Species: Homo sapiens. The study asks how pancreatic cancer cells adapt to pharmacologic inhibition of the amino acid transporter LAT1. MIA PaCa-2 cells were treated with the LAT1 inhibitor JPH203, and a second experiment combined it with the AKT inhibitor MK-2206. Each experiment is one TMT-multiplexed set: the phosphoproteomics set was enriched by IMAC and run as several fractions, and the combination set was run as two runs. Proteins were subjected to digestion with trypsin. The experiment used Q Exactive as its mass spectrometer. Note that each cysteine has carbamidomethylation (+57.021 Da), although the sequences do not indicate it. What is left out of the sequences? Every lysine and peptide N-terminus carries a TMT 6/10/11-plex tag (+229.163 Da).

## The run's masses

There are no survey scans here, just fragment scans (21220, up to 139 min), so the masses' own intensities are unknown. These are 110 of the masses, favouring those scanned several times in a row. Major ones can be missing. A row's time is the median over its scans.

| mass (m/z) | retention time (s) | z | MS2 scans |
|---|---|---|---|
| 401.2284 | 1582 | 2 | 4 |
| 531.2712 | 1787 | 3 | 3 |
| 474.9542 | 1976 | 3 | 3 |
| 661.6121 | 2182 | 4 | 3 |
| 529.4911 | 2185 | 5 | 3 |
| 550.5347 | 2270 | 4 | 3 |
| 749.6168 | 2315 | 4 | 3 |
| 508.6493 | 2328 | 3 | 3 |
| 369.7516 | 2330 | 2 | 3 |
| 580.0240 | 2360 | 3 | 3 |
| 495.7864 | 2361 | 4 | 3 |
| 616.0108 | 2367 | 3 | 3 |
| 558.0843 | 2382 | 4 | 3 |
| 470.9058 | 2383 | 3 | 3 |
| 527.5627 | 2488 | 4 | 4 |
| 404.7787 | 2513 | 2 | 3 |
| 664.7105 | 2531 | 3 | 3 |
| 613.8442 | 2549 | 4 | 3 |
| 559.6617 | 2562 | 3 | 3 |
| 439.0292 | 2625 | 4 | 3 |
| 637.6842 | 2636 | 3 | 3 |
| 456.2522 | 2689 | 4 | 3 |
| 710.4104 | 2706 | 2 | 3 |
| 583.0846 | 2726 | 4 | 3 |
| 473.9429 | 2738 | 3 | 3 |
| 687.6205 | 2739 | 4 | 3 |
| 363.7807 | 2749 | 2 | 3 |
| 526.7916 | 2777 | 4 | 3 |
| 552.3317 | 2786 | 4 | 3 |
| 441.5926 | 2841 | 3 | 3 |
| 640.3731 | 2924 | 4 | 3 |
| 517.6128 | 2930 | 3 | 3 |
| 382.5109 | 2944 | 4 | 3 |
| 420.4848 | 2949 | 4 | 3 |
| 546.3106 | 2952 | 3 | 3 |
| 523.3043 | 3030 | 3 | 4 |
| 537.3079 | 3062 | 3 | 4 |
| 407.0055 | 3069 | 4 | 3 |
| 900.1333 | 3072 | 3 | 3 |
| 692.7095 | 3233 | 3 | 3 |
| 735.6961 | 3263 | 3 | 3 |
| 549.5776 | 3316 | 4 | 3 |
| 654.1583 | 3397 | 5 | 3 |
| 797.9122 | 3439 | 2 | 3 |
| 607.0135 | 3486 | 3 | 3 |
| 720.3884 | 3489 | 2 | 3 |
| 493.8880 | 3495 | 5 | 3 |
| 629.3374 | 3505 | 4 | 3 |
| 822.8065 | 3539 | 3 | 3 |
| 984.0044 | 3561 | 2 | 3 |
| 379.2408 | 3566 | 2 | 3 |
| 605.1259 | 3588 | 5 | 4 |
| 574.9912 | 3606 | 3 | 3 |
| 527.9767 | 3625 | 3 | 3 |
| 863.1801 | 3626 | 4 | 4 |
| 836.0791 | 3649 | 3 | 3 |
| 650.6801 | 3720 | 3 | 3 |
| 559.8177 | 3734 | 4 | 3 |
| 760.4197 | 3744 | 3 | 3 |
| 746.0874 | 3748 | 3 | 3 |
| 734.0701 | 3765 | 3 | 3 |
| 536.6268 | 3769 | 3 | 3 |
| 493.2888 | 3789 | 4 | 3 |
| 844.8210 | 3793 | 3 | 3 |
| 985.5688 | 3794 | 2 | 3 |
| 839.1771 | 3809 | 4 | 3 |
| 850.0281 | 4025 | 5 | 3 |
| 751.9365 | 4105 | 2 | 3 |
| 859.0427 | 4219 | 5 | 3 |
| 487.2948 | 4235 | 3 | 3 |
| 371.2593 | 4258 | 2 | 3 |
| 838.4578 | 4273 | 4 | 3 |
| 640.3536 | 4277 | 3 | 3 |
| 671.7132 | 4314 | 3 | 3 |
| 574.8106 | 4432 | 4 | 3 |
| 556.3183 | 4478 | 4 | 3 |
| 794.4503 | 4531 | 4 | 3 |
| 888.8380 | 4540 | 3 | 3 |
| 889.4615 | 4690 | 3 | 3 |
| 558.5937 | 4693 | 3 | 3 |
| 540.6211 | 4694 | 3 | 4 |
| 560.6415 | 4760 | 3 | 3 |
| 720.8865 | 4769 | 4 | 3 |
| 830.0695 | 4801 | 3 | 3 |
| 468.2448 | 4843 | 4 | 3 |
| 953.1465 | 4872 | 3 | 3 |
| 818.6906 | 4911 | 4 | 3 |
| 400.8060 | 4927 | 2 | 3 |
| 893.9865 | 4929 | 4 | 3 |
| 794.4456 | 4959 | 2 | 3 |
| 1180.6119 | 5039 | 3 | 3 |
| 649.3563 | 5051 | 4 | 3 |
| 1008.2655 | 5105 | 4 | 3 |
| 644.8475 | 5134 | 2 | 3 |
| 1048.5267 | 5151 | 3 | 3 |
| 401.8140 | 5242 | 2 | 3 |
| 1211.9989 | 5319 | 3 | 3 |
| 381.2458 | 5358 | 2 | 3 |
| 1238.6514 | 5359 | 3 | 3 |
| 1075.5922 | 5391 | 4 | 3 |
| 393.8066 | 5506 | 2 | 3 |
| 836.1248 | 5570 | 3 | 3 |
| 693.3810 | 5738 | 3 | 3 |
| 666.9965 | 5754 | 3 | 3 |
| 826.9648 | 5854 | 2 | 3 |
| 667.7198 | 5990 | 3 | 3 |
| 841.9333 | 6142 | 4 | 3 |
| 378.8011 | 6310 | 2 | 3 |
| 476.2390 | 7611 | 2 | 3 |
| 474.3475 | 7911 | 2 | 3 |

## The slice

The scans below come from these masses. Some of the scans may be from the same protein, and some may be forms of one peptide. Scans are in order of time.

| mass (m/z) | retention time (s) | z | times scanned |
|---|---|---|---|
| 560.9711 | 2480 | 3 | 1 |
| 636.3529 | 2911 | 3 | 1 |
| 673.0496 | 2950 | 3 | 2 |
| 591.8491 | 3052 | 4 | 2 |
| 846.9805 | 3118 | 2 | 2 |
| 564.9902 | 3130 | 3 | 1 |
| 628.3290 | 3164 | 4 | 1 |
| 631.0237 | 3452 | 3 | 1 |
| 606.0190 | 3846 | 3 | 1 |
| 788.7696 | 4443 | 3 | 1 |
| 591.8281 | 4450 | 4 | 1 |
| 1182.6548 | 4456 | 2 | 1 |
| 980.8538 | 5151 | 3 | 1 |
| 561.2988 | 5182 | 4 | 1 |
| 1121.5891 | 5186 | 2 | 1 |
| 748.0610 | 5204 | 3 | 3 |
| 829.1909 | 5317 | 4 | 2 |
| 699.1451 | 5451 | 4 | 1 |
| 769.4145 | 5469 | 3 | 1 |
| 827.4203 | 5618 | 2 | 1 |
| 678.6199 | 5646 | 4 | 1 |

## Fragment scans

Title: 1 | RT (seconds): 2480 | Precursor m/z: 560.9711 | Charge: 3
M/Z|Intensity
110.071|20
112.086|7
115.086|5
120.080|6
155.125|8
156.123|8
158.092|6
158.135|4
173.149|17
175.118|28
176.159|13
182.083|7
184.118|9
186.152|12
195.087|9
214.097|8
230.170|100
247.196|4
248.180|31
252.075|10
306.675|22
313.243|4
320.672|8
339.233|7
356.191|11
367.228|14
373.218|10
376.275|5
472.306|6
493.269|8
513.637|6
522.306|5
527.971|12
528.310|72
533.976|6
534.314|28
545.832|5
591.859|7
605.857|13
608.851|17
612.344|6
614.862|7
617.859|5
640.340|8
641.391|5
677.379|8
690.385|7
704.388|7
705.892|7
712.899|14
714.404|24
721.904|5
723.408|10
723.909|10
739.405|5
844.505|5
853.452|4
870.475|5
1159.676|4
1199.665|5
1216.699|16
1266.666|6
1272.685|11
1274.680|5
Peak identities: H immonium at 110.071, R-NH3 immonium at 112.086, F immonium at 120.080, y1-NH3 at 158.092, y1 at 175.118, b1++ at 184.118, whole tag at 230.170, b4-H3PO4++ at 320.672, a1 at 339.233, y3-NH3 at 356.191, b1 at 367.228, y3 at 373.218, b3-H3PO4 at 493.269, prec-H3PO4+++ at 528.310, y7++ at 545.832, b7-H3PO4++ at 605.857, y9-H3PO4++ at 608.851, b4-H3PO4 at 640.340, b5-H3PO4 at 739.405, b6-H3PO4 at 853.452, y8-H3PO4 at 1159.676, y9-H3PO4 at 1216.699
Best match: HGS[+79.9663]FVNKPTR [0.99]
Source protein: SHC-transforming protein 1 (SHC1, P29353)

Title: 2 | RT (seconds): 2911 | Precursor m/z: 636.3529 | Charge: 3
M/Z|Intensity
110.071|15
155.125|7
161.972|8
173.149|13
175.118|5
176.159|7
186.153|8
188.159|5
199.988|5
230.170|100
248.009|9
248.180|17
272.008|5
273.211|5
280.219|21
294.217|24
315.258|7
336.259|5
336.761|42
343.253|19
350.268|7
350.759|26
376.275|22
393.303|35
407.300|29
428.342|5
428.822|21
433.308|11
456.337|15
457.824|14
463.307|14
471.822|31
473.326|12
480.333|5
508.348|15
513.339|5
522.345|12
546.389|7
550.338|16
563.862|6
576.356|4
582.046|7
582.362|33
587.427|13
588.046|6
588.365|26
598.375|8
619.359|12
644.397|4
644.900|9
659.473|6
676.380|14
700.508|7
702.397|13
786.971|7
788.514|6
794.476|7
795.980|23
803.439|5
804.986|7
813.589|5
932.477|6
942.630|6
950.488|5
Peak identities: whole tag at 230.170, b1++ at 294.217, b2++ at 350.759, y1 at 376.275, b3++ at 407.300, y2 at 463.307, b4++ at 471.822, b5-H2O++ at 513.339, b5++ at 522.345, y3 at 550.338, b1 at 587.427, y4-H3PO4 at 619.359, b2 at 700.508, b3 at 813.589, b4 at 942.630
Best match: KIIETM[+15.9949]S[+79.9663]SSK [0.80]; or KIIET[+79.9663]M[+15.9949]SSSK [0.10]
The peaks do not settle the modification site.
Source protein: Kinesin-like protein KIF20B (KIF20B, Q96Q89)

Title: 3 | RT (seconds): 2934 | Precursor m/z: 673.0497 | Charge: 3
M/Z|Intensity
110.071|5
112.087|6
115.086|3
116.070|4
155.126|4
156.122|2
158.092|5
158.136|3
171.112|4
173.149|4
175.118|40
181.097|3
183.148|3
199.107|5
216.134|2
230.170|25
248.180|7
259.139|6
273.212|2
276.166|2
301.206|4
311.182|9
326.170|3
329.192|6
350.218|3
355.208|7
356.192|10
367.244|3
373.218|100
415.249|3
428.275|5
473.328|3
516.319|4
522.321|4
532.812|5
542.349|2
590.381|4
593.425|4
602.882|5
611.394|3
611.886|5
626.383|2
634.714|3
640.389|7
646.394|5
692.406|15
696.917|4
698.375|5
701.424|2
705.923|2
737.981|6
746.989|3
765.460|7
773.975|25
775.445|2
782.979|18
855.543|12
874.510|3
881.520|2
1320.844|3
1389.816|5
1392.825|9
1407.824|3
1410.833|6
Peak identities: R-NH3 immonium at 112.087, y1-NH3 at 158.092, internal PT-CO at 171.112, y1 at 175.118, internal PT-H2O at 181.097, internal PT at 199.107, whole tag at 230.170, y2-NH3 at 259.139, a1 at 273.212, y2 at 276.166, b1 at 301.206, internal PLD at 326.170, y3-H2O at 355.208, y3-NH3 at 356.192, internal PLR at 367.244, y3 at 373.218, b2 at 415.249, b4-H3PO4++ at 428.275, y9++ at 532.812, b7-H3PO4++ at 611.394, prec-H3PO4+++ at 640.389, internal PLRPLD at 692.406, y6 at 698.375, b10-H3PO4++ at 773.975, b4-H3PO4 at 855.543
Best match: ANKT[+79.9663]PLRPLDPTR [0.99]
Source protein: Eukaryotic translation initiation factor 4 gamma 1 (EIF4G1, Q04637)

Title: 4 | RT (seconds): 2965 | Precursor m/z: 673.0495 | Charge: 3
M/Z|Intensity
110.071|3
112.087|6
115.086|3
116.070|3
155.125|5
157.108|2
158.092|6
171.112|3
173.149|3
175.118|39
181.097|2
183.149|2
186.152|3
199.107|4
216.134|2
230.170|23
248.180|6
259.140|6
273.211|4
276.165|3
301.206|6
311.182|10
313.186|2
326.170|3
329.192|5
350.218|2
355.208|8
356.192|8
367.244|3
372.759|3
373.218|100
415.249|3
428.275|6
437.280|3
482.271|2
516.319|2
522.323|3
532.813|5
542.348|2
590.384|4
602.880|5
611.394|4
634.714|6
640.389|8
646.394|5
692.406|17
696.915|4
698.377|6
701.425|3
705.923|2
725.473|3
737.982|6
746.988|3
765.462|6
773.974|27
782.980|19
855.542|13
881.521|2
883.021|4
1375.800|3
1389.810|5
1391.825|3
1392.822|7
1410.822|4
The same precursor as scan 3. Shared peaks include that scan's b1, b2, y1, y2, y3, y6 and y9++.
Peak identities: R-NH3 immonium at 112.087, y1-H2O at 157.108, y1-NH3 at 158.092, internal PT-CO at 171.112, y1 at 175.118, internal PT-H2O at 181.097, internal PT at 199.107, whole tag at 230.170, y2-NH3 at 259.140, a1 at 273.211, y2 at 276.165, b1 at 301.206, internal PLD at 326.170, y3-H2O at 355.208, y3-NH3 at 356.192, internal PLR at 367.244, y3 at 373.218, b2 at 415.249, b4-H3PO4++ at 428.275, internal RPLD at 482.271, y9++ at 532.813, b7-H3PO4++ at 611.394, prec-H3PO4+++ at 640.389, internal PLRPLD at 692.406, y6 at 698.377, b10-H3PO4++ at 773.974, b4-H3PO4 at 855.542
Best match: ANKT[+79.9663]PLRPLDPTR [0.99]
Source protein: Eukaryotic translation initiation factor 4 gamma 1 (EIF4G1, Q04637)

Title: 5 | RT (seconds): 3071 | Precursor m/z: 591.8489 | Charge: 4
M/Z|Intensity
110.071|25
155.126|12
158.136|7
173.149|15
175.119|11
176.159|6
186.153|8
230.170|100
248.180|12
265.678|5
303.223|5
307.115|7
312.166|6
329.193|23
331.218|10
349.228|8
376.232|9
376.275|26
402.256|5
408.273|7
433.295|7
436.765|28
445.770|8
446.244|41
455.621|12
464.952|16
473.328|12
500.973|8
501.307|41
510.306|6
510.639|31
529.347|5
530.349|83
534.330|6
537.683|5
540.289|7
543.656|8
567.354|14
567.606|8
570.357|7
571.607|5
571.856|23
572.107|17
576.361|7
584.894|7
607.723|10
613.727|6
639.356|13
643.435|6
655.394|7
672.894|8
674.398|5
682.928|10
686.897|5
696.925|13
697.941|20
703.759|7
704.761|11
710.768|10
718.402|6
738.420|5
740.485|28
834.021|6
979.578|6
Peak identities: -
Best match: no confident match

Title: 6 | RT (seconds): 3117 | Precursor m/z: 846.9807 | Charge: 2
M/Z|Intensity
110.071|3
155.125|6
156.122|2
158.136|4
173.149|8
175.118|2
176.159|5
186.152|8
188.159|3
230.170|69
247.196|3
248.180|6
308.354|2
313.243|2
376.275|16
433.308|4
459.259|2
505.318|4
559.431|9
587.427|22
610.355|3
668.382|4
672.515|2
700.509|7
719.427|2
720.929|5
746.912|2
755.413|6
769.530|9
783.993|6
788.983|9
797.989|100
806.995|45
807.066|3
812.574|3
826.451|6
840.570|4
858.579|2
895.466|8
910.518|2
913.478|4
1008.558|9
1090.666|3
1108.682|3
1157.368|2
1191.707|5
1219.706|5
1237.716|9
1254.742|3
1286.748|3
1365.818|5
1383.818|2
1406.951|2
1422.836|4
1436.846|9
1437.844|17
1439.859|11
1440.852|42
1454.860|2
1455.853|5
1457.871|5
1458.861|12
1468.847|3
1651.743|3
Peak identities: whole tag at 230.170, y1 at 376.275, y2 at 505.318, a1 at 559.431, b1 at 587.427, b7-H3PO4++ at 610.355, y3 at 668.382, a2 at 672.515, b2 at 700.509, y4 at 755.413, b3-H3PO4 at 769.530, prec-H3PO4++ at 797.989, y5 at 826.451, b4-H3PO4 at 840.570, y6-H3PO4 at 895.466, b5-NH3 at 1008.558, b6-H3PO4 at 1090.666, b7-H3PO4 at 1219.706
Best match: KLS[+79.9663]ASYEK [0.99]
Source protein: F-box/WD repeat-containing protein 1A (BTRC, Q9Y297)

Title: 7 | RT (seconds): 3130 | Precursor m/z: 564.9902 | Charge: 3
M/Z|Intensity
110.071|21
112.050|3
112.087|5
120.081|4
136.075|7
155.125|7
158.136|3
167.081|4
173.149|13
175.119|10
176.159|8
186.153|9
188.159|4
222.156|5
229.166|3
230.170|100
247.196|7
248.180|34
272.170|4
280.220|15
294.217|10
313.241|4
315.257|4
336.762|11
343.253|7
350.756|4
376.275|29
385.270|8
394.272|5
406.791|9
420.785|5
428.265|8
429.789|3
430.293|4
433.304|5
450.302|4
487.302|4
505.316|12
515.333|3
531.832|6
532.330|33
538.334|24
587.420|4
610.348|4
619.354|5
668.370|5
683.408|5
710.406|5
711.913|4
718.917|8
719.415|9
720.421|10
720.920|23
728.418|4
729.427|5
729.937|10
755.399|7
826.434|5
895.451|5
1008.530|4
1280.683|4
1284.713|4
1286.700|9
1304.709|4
The same neutral mass as scan 6, in a different charge state and at about the same time. Shared peaks include scan 6's b1, y1, y2, y3, y4 and y5.
Peak identities: Y immonium at 136.075, whole tag at 230.170, b1++ at 294.217, b2++ at 350.756, y1 at 376.275, b3-H3PO4++ at 385.270, b4-H3PO4++ at 420.785, y2-H2O at 487.302, y2 at 505.316, prec-H3PO4+++ at 532.330, b1 at 587.420, b7-H3PO4++ at 610.348, y3 at 668.370, y4 at 755.399, y5 at 826.434, y6-H3PO4 at 895.451, b5-NH3 at 1008.530
Best match: KLS[+79.9663]ASYEK [0.95]
Source protein: F-box/WD repeat-containing protein 1A (BTRC, Q9Y297)

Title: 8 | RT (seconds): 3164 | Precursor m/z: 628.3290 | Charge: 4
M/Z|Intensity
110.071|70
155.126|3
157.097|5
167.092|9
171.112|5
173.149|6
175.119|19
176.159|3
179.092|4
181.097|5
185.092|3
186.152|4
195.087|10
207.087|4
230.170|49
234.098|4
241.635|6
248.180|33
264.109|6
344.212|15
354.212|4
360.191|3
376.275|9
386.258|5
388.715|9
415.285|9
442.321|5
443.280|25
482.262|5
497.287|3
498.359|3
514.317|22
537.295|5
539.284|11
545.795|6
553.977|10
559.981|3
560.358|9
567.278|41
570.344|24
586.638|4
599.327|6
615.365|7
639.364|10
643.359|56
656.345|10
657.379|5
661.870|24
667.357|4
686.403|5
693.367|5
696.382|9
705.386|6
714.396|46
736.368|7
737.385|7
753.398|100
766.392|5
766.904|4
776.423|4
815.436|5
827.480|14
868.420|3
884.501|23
Peak identities: H immonium at 110.071, internal GH-CO at 167.092, internal VA at 171.112, y1 at 175.119, internal GH at 195.087, whole tag at 230.170, b1 at 344.212, y3-NH3 at 354.212, a2 at 415.285, b2 at 443.280, b3-NH3 at 497.287, b3 at 514.317, b9-H3PO4++ at 545.795, internal PKD at 570.344, b12+++ at 586.638, y7 at 599.327, a4 at 615.365, b4 at 643.359, y8 at 656.345, y12++ at 661.870, a5 at 686.403, b5-H2O at 696.382, b5 at 714.396, y9-NH3 at 736.368, y9 at 753.398, b6 at 827.480, y10 at 868.420, b7 at 884.501
Best match: NVAEALGHS[+79.9663]PKDPGGGGGPVR [0.99]
Source protein: Interferon regulatory factor 2-binding protein 1 (IRF2BP1, Q8IU81)

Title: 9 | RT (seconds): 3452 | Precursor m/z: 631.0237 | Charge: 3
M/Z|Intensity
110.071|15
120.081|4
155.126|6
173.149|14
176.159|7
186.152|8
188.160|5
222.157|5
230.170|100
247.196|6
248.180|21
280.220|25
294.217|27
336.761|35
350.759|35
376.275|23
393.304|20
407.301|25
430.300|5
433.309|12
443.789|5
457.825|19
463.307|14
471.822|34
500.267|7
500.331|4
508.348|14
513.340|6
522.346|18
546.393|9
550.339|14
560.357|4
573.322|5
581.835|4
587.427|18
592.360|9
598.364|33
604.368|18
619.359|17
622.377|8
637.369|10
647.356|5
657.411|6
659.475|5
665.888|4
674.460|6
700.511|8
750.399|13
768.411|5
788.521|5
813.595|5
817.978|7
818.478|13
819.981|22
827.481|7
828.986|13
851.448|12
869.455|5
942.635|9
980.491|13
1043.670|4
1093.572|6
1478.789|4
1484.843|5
Peak identities: whole tag at 230.170, b1++ at 294.217, b2++ at 350.759, y1 at 376.275, b3++ at 407.301, y2 at 463.307, b4++ at 471.822, b5-H2O++ at 513.340, b5++ at 522.346, y3 at 550.339, b1 at 587.427, prec-H3PO4+++ at 598.364, y4-H3PO4 at 619.359, b7-H3PO4++ at 622.377, b8-H3PO4++ at 665.888, b2 at 700.511, y5-H3PO4 at 750.399, b3 at 813.595, y6-H3PO4 at 851.448, b4 at 942.635, y7-H3PO4 at 980.491, y8-H3PO4 at 1093.572
Best match: KIIETMS[+79.9663]SSK [0.50]; or KIIET[+79.9663]MSSSK [0.45]
The peaks do not settle the modification site.
Source protein: Kinesin-like protein KIF20B (KIF20B, Q96Q89)

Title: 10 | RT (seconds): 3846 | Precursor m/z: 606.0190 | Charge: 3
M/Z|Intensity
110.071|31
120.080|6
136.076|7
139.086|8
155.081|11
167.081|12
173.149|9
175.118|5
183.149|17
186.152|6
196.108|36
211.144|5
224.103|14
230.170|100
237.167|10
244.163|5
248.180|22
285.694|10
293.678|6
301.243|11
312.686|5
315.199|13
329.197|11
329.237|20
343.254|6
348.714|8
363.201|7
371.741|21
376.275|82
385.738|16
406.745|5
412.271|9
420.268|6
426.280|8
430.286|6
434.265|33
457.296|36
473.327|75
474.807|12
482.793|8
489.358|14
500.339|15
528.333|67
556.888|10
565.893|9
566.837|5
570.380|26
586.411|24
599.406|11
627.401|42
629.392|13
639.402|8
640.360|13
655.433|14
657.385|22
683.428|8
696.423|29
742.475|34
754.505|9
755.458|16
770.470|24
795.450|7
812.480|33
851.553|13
Peak identities: whole tag at 230.170, b3++ at 293.678, b4++ at 329.197, y1 at 376.275, b5++ at 385.738, y6-H3PO4++ at 426.280, b6++ at 434.265, y7-H3PO4++ at 474.807, b7++ at 482.793, y2 at 489.358, b9-H3PO4++ at 566.837, y3 at 586.411, a4 at 629.392, b4-NH3 at 640.360, y4-H3PO4 at 655.433, b4 at 657.385, a5 at 742.475, y5-H3PO4 at 754.505, b5 at 770.470, y6-H3PO4 at 851.553
Best match: REAALPPVS[+79.9663]PLK [0.99]
Source protein: Eukaryotic translation initiation factor 4 gamma 1 (EIF4G1, Q04637)

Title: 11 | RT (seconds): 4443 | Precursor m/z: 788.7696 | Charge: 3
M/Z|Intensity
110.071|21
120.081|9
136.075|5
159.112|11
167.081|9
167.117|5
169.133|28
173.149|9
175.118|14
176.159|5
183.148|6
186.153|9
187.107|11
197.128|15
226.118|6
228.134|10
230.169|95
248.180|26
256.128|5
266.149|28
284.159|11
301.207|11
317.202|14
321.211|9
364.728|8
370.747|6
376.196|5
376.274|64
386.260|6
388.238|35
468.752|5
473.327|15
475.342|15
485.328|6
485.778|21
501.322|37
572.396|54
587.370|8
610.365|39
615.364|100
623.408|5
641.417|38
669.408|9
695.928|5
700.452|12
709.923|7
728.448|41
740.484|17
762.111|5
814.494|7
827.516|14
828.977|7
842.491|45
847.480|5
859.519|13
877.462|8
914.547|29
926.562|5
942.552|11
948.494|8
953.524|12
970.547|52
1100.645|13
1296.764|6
Peak identities: internal VS-CO at 159.112, internal PV-CO at 169.133, internal VS at 187.107, internal PV at 197.128, internal QP at 226.118, internal LN at 228.134, whole tag at 230.169, internal PVS-H2O at 266.149, internal PVS at 284.159, b1 at 317.202, y4-H3PO4++ at 321.211, y5-H3PO4++ at 370.747, y1 at 376.274, b2 at 388.238, a3 at 473.327, y2 at 475.342, b3 at 501.322, y3 at 572.396, a4 at 587.370, b4 at 615.364, y4-H3PO4 at 641.417, a5 at 700.452, b5 at 728.448, y5-H3PO4 at 740.484, a6 at 814.494, y6-H3PO4 at 827.516, b6 at 842.491, y7-H3PO4 at 914.547, a7 at 942.552, b7-NH3 at 953.524, b7 at 970.547, y9-H3PO4 at 1100.645, y11-H3PO4 at 1296.764
Best match: SALNLNQPVSVSSVS[+79.9663]PVK [0.99]
Source protein: GAS2-like protein 3 (GAS2L3, Q86XJ1)

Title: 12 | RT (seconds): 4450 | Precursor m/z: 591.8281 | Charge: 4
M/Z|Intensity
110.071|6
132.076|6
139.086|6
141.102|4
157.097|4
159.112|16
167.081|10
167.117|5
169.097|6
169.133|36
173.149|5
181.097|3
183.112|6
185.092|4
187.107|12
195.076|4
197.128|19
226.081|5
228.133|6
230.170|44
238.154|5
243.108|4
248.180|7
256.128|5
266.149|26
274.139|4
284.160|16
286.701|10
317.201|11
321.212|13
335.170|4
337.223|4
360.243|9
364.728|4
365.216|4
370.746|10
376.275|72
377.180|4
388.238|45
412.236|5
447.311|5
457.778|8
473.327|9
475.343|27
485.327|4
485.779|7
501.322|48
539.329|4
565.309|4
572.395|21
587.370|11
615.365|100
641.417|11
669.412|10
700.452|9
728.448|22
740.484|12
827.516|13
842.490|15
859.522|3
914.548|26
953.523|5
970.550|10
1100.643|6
The same neutral mass as scan 11, at another charge and at about the same time. The peaks in common include that scan's b3, b4, b5, b6, b7, y1, y2 and y3.
Peak identities: internal VS-CO at 159.112, internal VS-H2O at 169.097, internal PV-CO at 169.133, internal VS at 187.107, internal PV at 197.128, internal LN at 228.133, whole tag at 230.170, internal NQ at 243.108, internal SVS-H2O at 256.128, internal PVS-H2O at 266.149, internal SVS at 274.139, internal PVS at 284.160, y3++ at 286.701, b1 at 317.201, y4-H3PO4++ at 321.212, a2 at 360.243, y5-H3PO4++ at 370.746, y1 at 376.275, b2 at 388.238, y7-H3PO4++ at 457.778, a3 at 473.327, y2 at 475.343, b3 at 501.322, y3 at 572.395, a4 at 587.370, b4 at 615.365, y4-H3PO4 at 641.417, a5 at 700.452, b5 at 728.448, y5-H3PO4 at 740.484, y6-H3PO4 at 827.516, b6 at 842.490, y7-H3PO4 at 914.548, b7-NH3 at 953.523, b7 at 970.550, y9-H3PO4 at 1100.643
Best match: SALNLNQPVSVSSVS[+79.9663]PVK [0.99]
Source protein: GAS2-like protein 3 (GAS2L3, Q86XJ1)

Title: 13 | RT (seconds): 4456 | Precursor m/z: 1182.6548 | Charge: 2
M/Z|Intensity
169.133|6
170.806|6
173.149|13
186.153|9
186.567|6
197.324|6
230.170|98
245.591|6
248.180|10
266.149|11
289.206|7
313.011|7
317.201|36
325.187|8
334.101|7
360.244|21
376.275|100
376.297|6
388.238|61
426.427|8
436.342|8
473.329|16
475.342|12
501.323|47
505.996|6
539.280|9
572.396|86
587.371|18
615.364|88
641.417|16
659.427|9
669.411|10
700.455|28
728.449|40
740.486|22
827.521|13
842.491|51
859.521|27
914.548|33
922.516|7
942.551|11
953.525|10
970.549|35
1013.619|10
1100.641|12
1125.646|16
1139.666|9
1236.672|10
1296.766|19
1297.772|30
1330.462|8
The same neutral mass as scan 11, at another charge and at about the same time. Shared peaks include that scan's b3, b4, b5, b6, b7, y1, y2 and y3.
Peak identities: whole tag at 230.170, a1 at 289.206, b1 at 317.201, internal QPV at 325.187, a2 at 360.244, y1 at 376.275, b2 at 388.238, a3 at 473.329, y2 at 475.342, b3 at 501.323, y3 at 572.396, a4 at 587.371, b4 at 615.364, y4-H3PO4 at 641.417, a5 at 700.455, b5 at 728.449, y5-H3PO4 at 740.486, y6-H3PO4 at 827.521, b6 at 842.491, y7-H3PO4 at 914.548, a7 at 942.551, b7-NH3 at 953.525, b7 at 970.549, y8-H3PO4 at 1013.619, y9-H3PO4 at 1100.641, b10-NH3 at 1236.672, y11-H3PO4 at 1296.766, y11-H3PO4 13C at 1297.772
Best match: SALNLNQPVSVSSVS[+79.9663]PVK [0.95]
Source protein: GAS2-like protein 3 (GAS2L3, Q86XJ1)

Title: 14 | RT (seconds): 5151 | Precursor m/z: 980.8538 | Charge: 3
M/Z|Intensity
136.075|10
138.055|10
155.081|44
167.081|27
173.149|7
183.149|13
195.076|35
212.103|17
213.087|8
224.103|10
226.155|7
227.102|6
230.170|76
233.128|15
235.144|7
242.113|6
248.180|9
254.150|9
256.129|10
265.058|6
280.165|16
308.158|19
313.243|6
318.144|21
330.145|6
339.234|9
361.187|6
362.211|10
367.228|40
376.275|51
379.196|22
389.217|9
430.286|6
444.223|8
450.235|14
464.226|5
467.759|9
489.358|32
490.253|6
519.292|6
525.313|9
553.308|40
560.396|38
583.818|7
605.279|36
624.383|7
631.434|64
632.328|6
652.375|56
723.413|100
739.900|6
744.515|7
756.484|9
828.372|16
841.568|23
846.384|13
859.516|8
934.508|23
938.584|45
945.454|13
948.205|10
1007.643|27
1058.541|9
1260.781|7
Peak identities: Y immonium at 136.075, internal PG at 155.081, internal PGG at 212.103, whole tag at 230.170, internal PGV at 254.150, internal TPG at 256.129, internal PS[+79.9663] at 265.058, internal GPY at 318.144, a1 at 339.234, b4++ at 362.211, b1 at 367.228, y1 at 376.275, b7++ at 467.759, y2 at 489.358, a2 at 525.313, b2 at 553.308, y3 at 560.396, a3 at 624.383, y4 at 631.434, b10-H2O++ at 632.328, b3 at 652.375, b4 at 723.413, y5 at 744.515, y6 at 841.568, b7 at 934.508, y8-H3PO4 at 1007.643, y11-H3PO4 at 1260.781
Best match: HWVAPGGPYSAETPGVPS[+79.9663]PIAALK [0.90]; or HWVAPGGPYS[+79.9663]AETPGVPSPIAALK [0.05]
The peaks do not settle the modification site.
Source protein: Interferon regulatory factor 2-binding protein 1 (IRF2BP1, Q8IU81)

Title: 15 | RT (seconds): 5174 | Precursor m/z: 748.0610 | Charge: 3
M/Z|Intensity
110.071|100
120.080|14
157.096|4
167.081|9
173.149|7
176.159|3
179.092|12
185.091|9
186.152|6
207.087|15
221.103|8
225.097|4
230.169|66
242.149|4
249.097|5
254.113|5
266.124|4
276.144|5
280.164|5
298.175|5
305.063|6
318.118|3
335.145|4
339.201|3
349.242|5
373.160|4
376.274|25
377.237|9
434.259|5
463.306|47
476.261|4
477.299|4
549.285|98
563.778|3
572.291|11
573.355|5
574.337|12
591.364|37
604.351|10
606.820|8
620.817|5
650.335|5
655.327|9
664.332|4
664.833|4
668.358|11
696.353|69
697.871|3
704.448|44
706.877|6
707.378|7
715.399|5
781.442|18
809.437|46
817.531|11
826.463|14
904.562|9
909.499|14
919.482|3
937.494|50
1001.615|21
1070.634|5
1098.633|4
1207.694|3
Peak identities: H immonium at 110.071, F immonium at 120.080, internal PS-CO at 157.096, internal PS-H2O at 167.081, internal PS at 185.091, whole tag at 230.169, internal LQ at 242.149, internal QH at 266.124, internal PSI-H2O at 280.164, internal PSI at 298.175, internal HS[+79.9663] at 305.063, a1 at 349.242, y1 at 376.274, b1 at 377.237, b2 at 434.259, y2 at 463.306, b3 at 549.285, b8-H3PO4++ at 572.291, y3-H2O at 573.355, y3-NH3 at 574.337, y3 at 591.364, y9-H3PO4++ at 604.351, b9-H3PO4++ at 620.817, b10-H3PO4++ at 664.332, b10-H3PO4++ 13C at 664.833, a4 at 668.358, b4 at 696.353, y4 at 704.448, prec-H3PO4+++ at 715.399, a5 at 781.442, b5 at 809.437, y5 at 817.531, y6 at 904.562, a6 at 909.499, b6-H2O at 919.482, b6 at 937.494, y7 at 1001.615, y8-H3PO4 at 1070.634, y9-H3PO4 at 1207.694
Best match: FGDFLQHS[+79.9663]PSILQSK [0.99]
Source protein: Kinesin-like protein KIF20B (KIF20B, Q96Q89)

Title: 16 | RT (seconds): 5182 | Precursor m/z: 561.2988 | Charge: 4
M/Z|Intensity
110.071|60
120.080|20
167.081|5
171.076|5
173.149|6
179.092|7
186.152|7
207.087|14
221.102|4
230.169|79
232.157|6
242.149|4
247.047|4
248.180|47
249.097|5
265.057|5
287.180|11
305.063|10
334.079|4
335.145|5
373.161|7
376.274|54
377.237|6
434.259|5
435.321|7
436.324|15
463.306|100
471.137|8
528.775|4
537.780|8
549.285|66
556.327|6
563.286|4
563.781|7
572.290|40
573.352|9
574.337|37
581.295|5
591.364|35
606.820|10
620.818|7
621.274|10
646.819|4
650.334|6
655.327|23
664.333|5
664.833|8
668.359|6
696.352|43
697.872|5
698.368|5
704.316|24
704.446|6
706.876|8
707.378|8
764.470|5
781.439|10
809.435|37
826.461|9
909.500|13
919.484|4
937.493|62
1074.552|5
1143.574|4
Same neutral mass as scan 15, in a different charge state and at about the same time. Recurring here: scan 15's b3, b4, b5, b6, y1, y2, y3 and y4.
Peak identities: H immonium at 110.071, F immonium at 120.080, whole tag at 230.169, y2++ at 232.157, internal LQ at 242.149, internal S[+79.9663]P-H2O at 247.047, internal S[+79.9663]P at 265.057, y3-H2O++ at 287.180, internal HS[+79.9663] at 305.063, y1 at 376.274, b1 at 377.237, b2 at 434.259, y2 at 463.306, b7-H2O++ at 528.775, b7++ at 537.780, b3 at 549.285, b8-H3PO4++ at 572.290, y3-H2O at 573.352, y3-NH3 at 574.337, y3 at 591.364, b9-H3PO4++ at 620.818, b8++ at 621.274, b10-H3PO4++ at 664.333, b10-H3PO4++ 13C at 664.833, a4 at 668.359, b4 at 696.352, b10-H2O++ at 704.316, y4 at 704.446, a5 at 781.439, b5 at 809.435, a6 at 909.500, b6-H2O at 919.484, b6 at 937.493, b7 at 1074.552, b8-H3PO4 at 1143.574
Best match: FGDFLQHS[+79.9663]PSILQSK [0.95]
Source protein: Kinesin-like protein KIF20B (KIF20B, Q96Q89)

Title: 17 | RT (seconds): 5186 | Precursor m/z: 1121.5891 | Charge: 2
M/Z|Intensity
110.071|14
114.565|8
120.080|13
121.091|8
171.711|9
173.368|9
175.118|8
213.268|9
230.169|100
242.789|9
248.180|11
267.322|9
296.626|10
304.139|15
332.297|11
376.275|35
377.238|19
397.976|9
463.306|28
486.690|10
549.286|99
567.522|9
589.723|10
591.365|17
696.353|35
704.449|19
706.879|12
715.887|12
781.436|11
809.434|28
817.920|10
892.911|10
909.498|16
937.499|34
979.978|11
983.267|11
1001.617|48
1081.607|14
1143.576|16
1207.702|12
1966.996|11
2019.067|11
Same neutral mass as scan 16, at another charge and at about the same time. The peaks in common include scan 16's b3, b4, b5, b6, y1, y2, y3 and y4.
Peak identities: H immonium at 110.071, F immonium at 120.080, whole tag at 230.169, y1 at 376.275, b1 at 377.238, y2 at 463.306, b3 at 549.286, y3 at 591.365, b4 at 696.353, y4 at 704.449, b5 at 809.434, a6 at 909.498, b6 at 937.499, y7 at 1001.617, b8-H3PO4 at 1143.576, y9-H3PO4 at 1207.702
Best match: FGDFLQHS[+79.9663]PSILQSK [0.99]
Source protein: Kinesin-like protein KIF20B (KIF20B, Q96Q89)

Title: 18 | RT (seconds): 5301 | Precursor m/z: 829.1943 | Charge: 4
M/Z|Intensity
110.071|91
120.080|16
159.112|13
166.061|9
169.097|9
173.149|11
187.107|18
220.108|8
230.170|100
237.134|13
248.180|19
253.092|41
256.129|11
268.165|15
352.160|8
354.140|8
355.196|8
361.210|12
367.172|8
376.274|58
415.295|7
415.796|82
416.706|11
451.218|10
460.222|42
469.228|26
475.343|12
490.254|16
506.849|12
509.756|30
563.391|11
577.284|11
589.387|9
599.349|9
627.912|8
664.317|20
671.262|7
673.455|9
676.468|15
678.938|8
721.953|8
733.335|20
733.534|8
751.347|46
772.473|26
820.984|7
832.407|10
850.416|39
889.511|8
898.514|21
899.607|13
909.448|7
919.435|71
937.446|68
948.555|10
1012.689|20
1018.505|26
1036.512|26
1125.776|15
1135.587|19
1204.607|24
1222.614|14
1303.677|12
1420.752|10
Peak identities: H immonium at 110.071, internal SV-CO at 159.112, internal SV-H2O at 169.097, internal SV at 187.107, whole tag at 230.170, internal VH at 237.134, internal HD at 253.092, internal VHD at 352.160, internal HDT at 354.140, b1 at 361.210, y1 at 376.274, y3++ at 415.796, b2 at 490.254, y5-H3PO4++ at 506.849, y6-H3PO4++ at 563.391, b3 at 577.284, y7-H3PO4++ at 627.912, b4 at 664.317, y9-H3PO4++ at 721.953, b5-H2O at 733.335, y2 at 733.534, b5 at 751.347, y10-H3PO4++ at 772.473, b6-H2O at 832.407, b6 at 850.416, y12-H3PO4++ at 898.514, y4-H3PO4 at 899.607, a7 at 909.448, b7-H2O at 919.435, b7 at 937.446, y5-H3PO4 at 1012.689, b8-H2O at 1018.505, b8 at 1036.512, y6-H3PO4 at 1125.776, b9 at 1135.587, b10-H2O at 1204.607, b10 at 1222.614, b11-H2O at 1303.677, b12 at 1420.752
Best match: MESSSVSVVSVVHDTSTELLS[+79.9663]PKK [0.99]
Source protein: Zinc finger MYM-type protein 1 (ZMYM1, Q5SVZ6)

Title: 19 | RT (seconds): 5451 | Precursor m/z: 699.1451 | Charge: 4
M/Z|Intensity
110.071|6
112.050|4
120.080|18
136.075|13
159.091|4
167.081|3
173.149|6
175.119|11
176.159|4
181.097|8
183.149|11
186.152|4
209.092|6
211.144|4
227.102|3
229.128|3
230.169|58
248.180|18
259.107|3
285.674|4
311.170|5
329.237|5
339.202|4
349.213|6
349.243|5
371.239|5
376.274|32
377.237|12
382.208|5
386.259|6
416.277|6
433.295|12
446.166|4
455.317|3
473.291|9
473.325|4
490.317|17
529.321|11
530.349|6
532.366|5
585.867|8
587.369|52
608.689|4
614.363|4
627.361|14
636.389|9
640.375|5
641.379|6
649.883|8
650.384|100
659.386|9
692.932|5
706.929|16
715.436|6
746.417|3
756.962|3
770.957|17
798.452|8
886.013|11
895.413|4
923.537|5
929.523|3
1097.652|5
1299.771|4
Peak identities: F immonium at 120.080, internal PL-CO at 183.149, internal PE-H2O at 209.092, internal PL at 211.144, internal PE at 227.102, whole tag at 230.169, y3-NH3++ at 285.674, internal PLQ at 339.202, a1 at 349.243, y1 at 376.274, b1 at 377.237, b3++ at 416.277, internal PK at 455.317, y2-NH3 at 473.291, y2 at 490.317, b5++ at 529.321, b6++ at 585.867, y3 at 587.369, b7-H2O++ at 641.379, b7++ at 650.384, b8++ at 706.929, b9++ at 770.957, b11-H3PO4++ at 886.013, internal PKPELE at 923.537, b7 at 1299.771
Best match: FPKPELEIQFT[+79.9663]PLQPNK [0.99]
Source protein: Kinesin-like protein KIF20B (KIF20B, Q96Q89)

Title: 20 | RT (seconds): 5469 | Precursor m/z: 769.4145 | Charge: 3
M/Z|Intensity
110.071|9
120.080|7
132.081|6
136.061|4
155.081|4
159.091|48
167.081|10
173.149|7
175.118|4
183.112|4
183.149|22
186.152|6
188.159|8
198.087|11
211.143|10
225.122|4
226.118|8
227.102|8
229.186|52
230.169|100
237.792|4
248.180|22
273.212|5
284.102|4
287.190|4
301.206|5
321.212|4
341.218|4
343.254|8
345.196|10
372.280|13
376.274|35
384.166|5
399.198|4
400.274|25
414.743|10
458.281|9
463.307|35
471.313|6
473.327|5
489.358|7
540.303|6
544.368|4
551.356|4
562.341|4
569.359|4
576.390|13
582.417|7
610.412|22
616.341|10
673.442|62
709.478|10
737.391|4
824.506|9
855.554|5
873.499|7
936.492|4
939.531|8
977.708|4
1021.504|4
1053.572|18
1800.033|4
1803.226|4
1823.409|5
Peak identities: W immonium at 159.091, internal LP-CO at 183.149, internal LP at 211.143, whole tag at 230.169, b1 at 287.190, a2 at 372.280, y1 at 376.274, b2 at 400.274, y2 at 463.307, y3 at 576.390, a4 at 582.417, b4 at 610.412, y4 at 673.442, b5 at 709.478, b6 at 824.506, y6-H3PO4 at 855.554, y6-NH3 at 936.492, b7 at 939.531, b9 at 1053.572
Best match: GLPLVDDGGWNT[+79.9663]VPISK [0.99]
Source protein: Eukaryotic translation initiation factor 4 gamma 1 (EIF4G1, Q04637)

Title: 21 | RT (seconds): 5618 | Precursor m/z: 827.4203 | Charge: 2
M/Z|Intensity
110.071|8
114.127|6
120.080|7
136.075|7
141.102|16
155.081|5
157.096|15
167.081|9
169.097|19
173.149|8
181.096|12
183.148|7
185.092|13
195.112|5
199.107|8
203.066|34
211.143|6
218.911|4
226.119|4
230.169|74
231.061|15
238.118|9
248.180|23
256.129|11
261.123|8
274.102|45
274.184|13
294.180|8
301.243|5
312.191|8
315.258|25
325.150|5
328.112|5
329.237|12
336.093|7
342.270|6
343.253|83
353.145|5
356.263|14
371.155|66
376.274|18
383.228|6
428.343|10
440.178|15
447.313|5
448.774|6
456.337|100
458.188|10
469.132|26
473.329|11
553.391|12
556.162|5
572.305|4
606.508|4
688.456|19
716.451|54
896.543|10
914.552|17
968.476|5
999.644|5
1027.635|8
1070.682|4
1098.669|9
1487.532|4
Peak identities: Y immonium at 136.075, internal PA-CO at 141.102, internal SP-CO at 157.096, internal SP-H2O at 167.081, internal PA at 169.097, internal PT-H2O at 181.096, internal LP-CO at 183.148, internal SP at 185.092, internal PT at 199.107, y2-H3PO4 at 203.066, internal LP at 211.143, whole tag at 230.169, internal ASP-H2O at 238.118, internal ASP at 256.129, internal PY at 261.123, y3-H3PO4 at 274.102, internal PTL-H2O at 294.180, internal PTL at 312.191, a1 at 315.258, internal PAS[+79.9663] at 336.093, b1 at 343.253, y4-H3PO4 at 371.155, internal PTLA at 383.228, a2 at 428.343, b2 at 456.337, y5-H3PO4 at 458.188, y4 at 469.132, b3 at 553.391, y5 at 556.162, internal PYPTL at 572.305, a4 at 688.456, b4 at 716.451, b6-H2O at 896.543, b6 at 914.552, a7 at 999.644, b7 at 1027.635, a8 at 1070.682, b8 at 1098.669
Best match: LLPYPTLASPAS[+79.9663]D [0.95]
Source protein: TCF3 fusion partner (TFPT, P0C1Z6)

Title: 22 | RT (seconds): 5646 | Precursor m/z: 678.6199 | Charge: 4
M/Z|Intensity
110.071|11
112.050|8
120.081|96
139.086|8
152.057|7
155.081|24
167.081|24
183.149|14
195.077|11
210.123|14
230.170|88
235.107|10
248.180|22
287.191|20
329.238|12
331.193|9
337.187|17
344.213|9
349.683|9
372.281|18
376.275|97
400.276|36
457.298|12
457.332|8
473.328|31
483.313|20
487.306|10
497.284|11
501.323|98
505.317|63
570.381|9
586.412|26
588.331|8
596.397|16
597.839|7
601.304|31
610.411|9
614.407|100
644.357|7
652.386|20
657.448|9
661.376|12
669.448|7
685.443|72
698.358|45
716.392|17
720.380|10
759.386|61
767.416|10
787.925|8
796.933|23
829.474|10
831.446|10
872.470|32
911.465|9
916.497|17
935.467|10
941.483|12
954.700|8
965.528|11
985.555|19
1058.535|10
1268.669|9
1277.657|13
Peak identities: F immonium at 120.081, internal PG at 155.081, whole tag at 230.170, b1 at 287.191, a2 at 372.281, y1 at 376.275, b2 at 400.276, a3 at 473.328, b3-H2O at 483.313, y2-H2O at 487.306, b3 at 501.323, y2 at 505.317, a4 at 586.412, b4-H2O at 596.397, b4 at 614.407, y3 at 652.386, a5 at 657.448, b5 at 685.443, y4 at 767.416, y12-H2O++ at 787.925, y12++ at 796.933, y13-H3PO4++ at 831.446, y6 at 911.465, y15-H3PO4++ at 916.497, y7 at 1058.535, y9 at 1268.669
Best match: GLTLAPGLS[+79.9663]PARPLFGSDFEK [0.99]
Source protein: Interferon regulatory factor 2-binding protein 1 (IRF2BP1, Q8IU81)

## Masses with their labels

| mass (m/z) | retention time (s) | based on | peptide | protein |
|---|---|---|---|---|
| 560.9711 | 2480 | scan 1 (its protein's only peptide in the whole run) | HGS[+79.9663]FVNKPTR | SHC1 (rests on one peptide) |
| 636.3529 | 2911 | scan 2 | KIIETM[+15.9949]S[+79.9663]SSK (site uncertain) | KIF20B |
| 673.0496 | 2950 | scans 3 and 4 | ANKT[+79.9663]PLRPLDPTR | EIF4G1 |
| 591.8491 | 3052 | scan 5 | unknown | - |
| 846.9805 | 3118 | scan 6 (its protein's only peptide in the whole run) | KLS[+79.9663]ASYEK | BTRC (rests on one peptide) |
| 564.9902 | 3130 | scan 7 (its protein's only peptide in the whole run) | KLS[+79.9663]ASYEK | BTRC (rests on one peptide) |
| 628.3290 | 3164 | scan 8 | NVAEALGHS[+79.9663]PKDPGGGGGPVR | IRF2BP1 |
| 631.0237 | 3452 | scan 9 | KIIETMS[+79.9663]SSK (site uncertain) | KIF20B |
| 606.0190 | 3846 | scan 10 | REAALPPVS[+79.9663]PLK | EIF4G1 |
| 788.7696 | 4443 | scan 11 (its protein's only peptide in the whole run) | SALNLNQPVSVSSVS[+79.9663]PVK | GAS2L3 (rests on one peptide) |
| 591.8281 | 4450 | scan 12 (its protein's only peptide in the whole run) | SALNLNQPVSVSSVS[+79.9663]PVK | GAS2L3 (rests on one peptide) |
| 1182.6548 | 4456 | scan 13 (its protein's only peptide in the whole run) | SALNLNQPVSVSSVS[+79.9663]PVK | GAS2L3 (rests on one peptide) |
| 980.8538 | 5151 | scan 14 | HWVAPGGPYSAETPGVPS[+79.9663]PIAALK (site uncertain) | IRF2BP1 |
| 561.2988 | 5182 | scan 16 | FGDFLQHS[+79.9663]PSILQSK | KIF20B |
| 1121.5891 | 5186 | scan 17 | FGDFLQHS[+79.9663]PSILQSK | KIF20B |
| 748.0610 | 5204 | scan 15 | FGDFLQHS[+79.9663]PSILQSK | KIF20B |
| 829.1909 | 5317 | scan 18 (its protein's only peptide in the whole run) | MESSSVSVVSVVHDTSTELLS[+79.9663]PKK | ZMYM1 (rests on one peptide) |
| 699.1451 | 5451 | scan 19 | FPKPELEIQFT[+79.9663]PLQPNK | KIF20B |
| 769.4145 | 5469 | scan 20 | GLPLVDDGGWNT[+79.9663]VPISK | EIF4G1 |
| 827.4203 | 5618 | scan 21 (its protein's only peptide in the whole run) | LLPYPTLASPAS[+79.9663]D | TFPT (rests on one peptide) |
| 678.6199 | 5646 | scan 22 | GLTLAPGLS[+79.9663]PARPLFGSDFEK | IRF2BP1 |

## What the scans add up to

- Scans 2, 9, 15, 16, 17 and 19: 3 peptides of Kinesin-like protein KIF20B (KIF20B, Q96Q89). These scans cover residues 1618-1634, 1733-1747 and 1750-1759 of its 1820 residues.
- Scans 3, 4, 10 and 20: 3 peptides of Eukaryotic translation initiation factor 4 gamma 1 (EIF4G1, Q04637). These scans cover residues 644-656, 1043-1059 and 1223-1234 of its 1599 residues.
- Scans 8, 14 and 22: 3 peptides of Interferon regulatory factor 2-binding protein 1 (IRF2BP1, Q8IU81). These scans cover residues 178-198 and 404-448 of its 584 residues.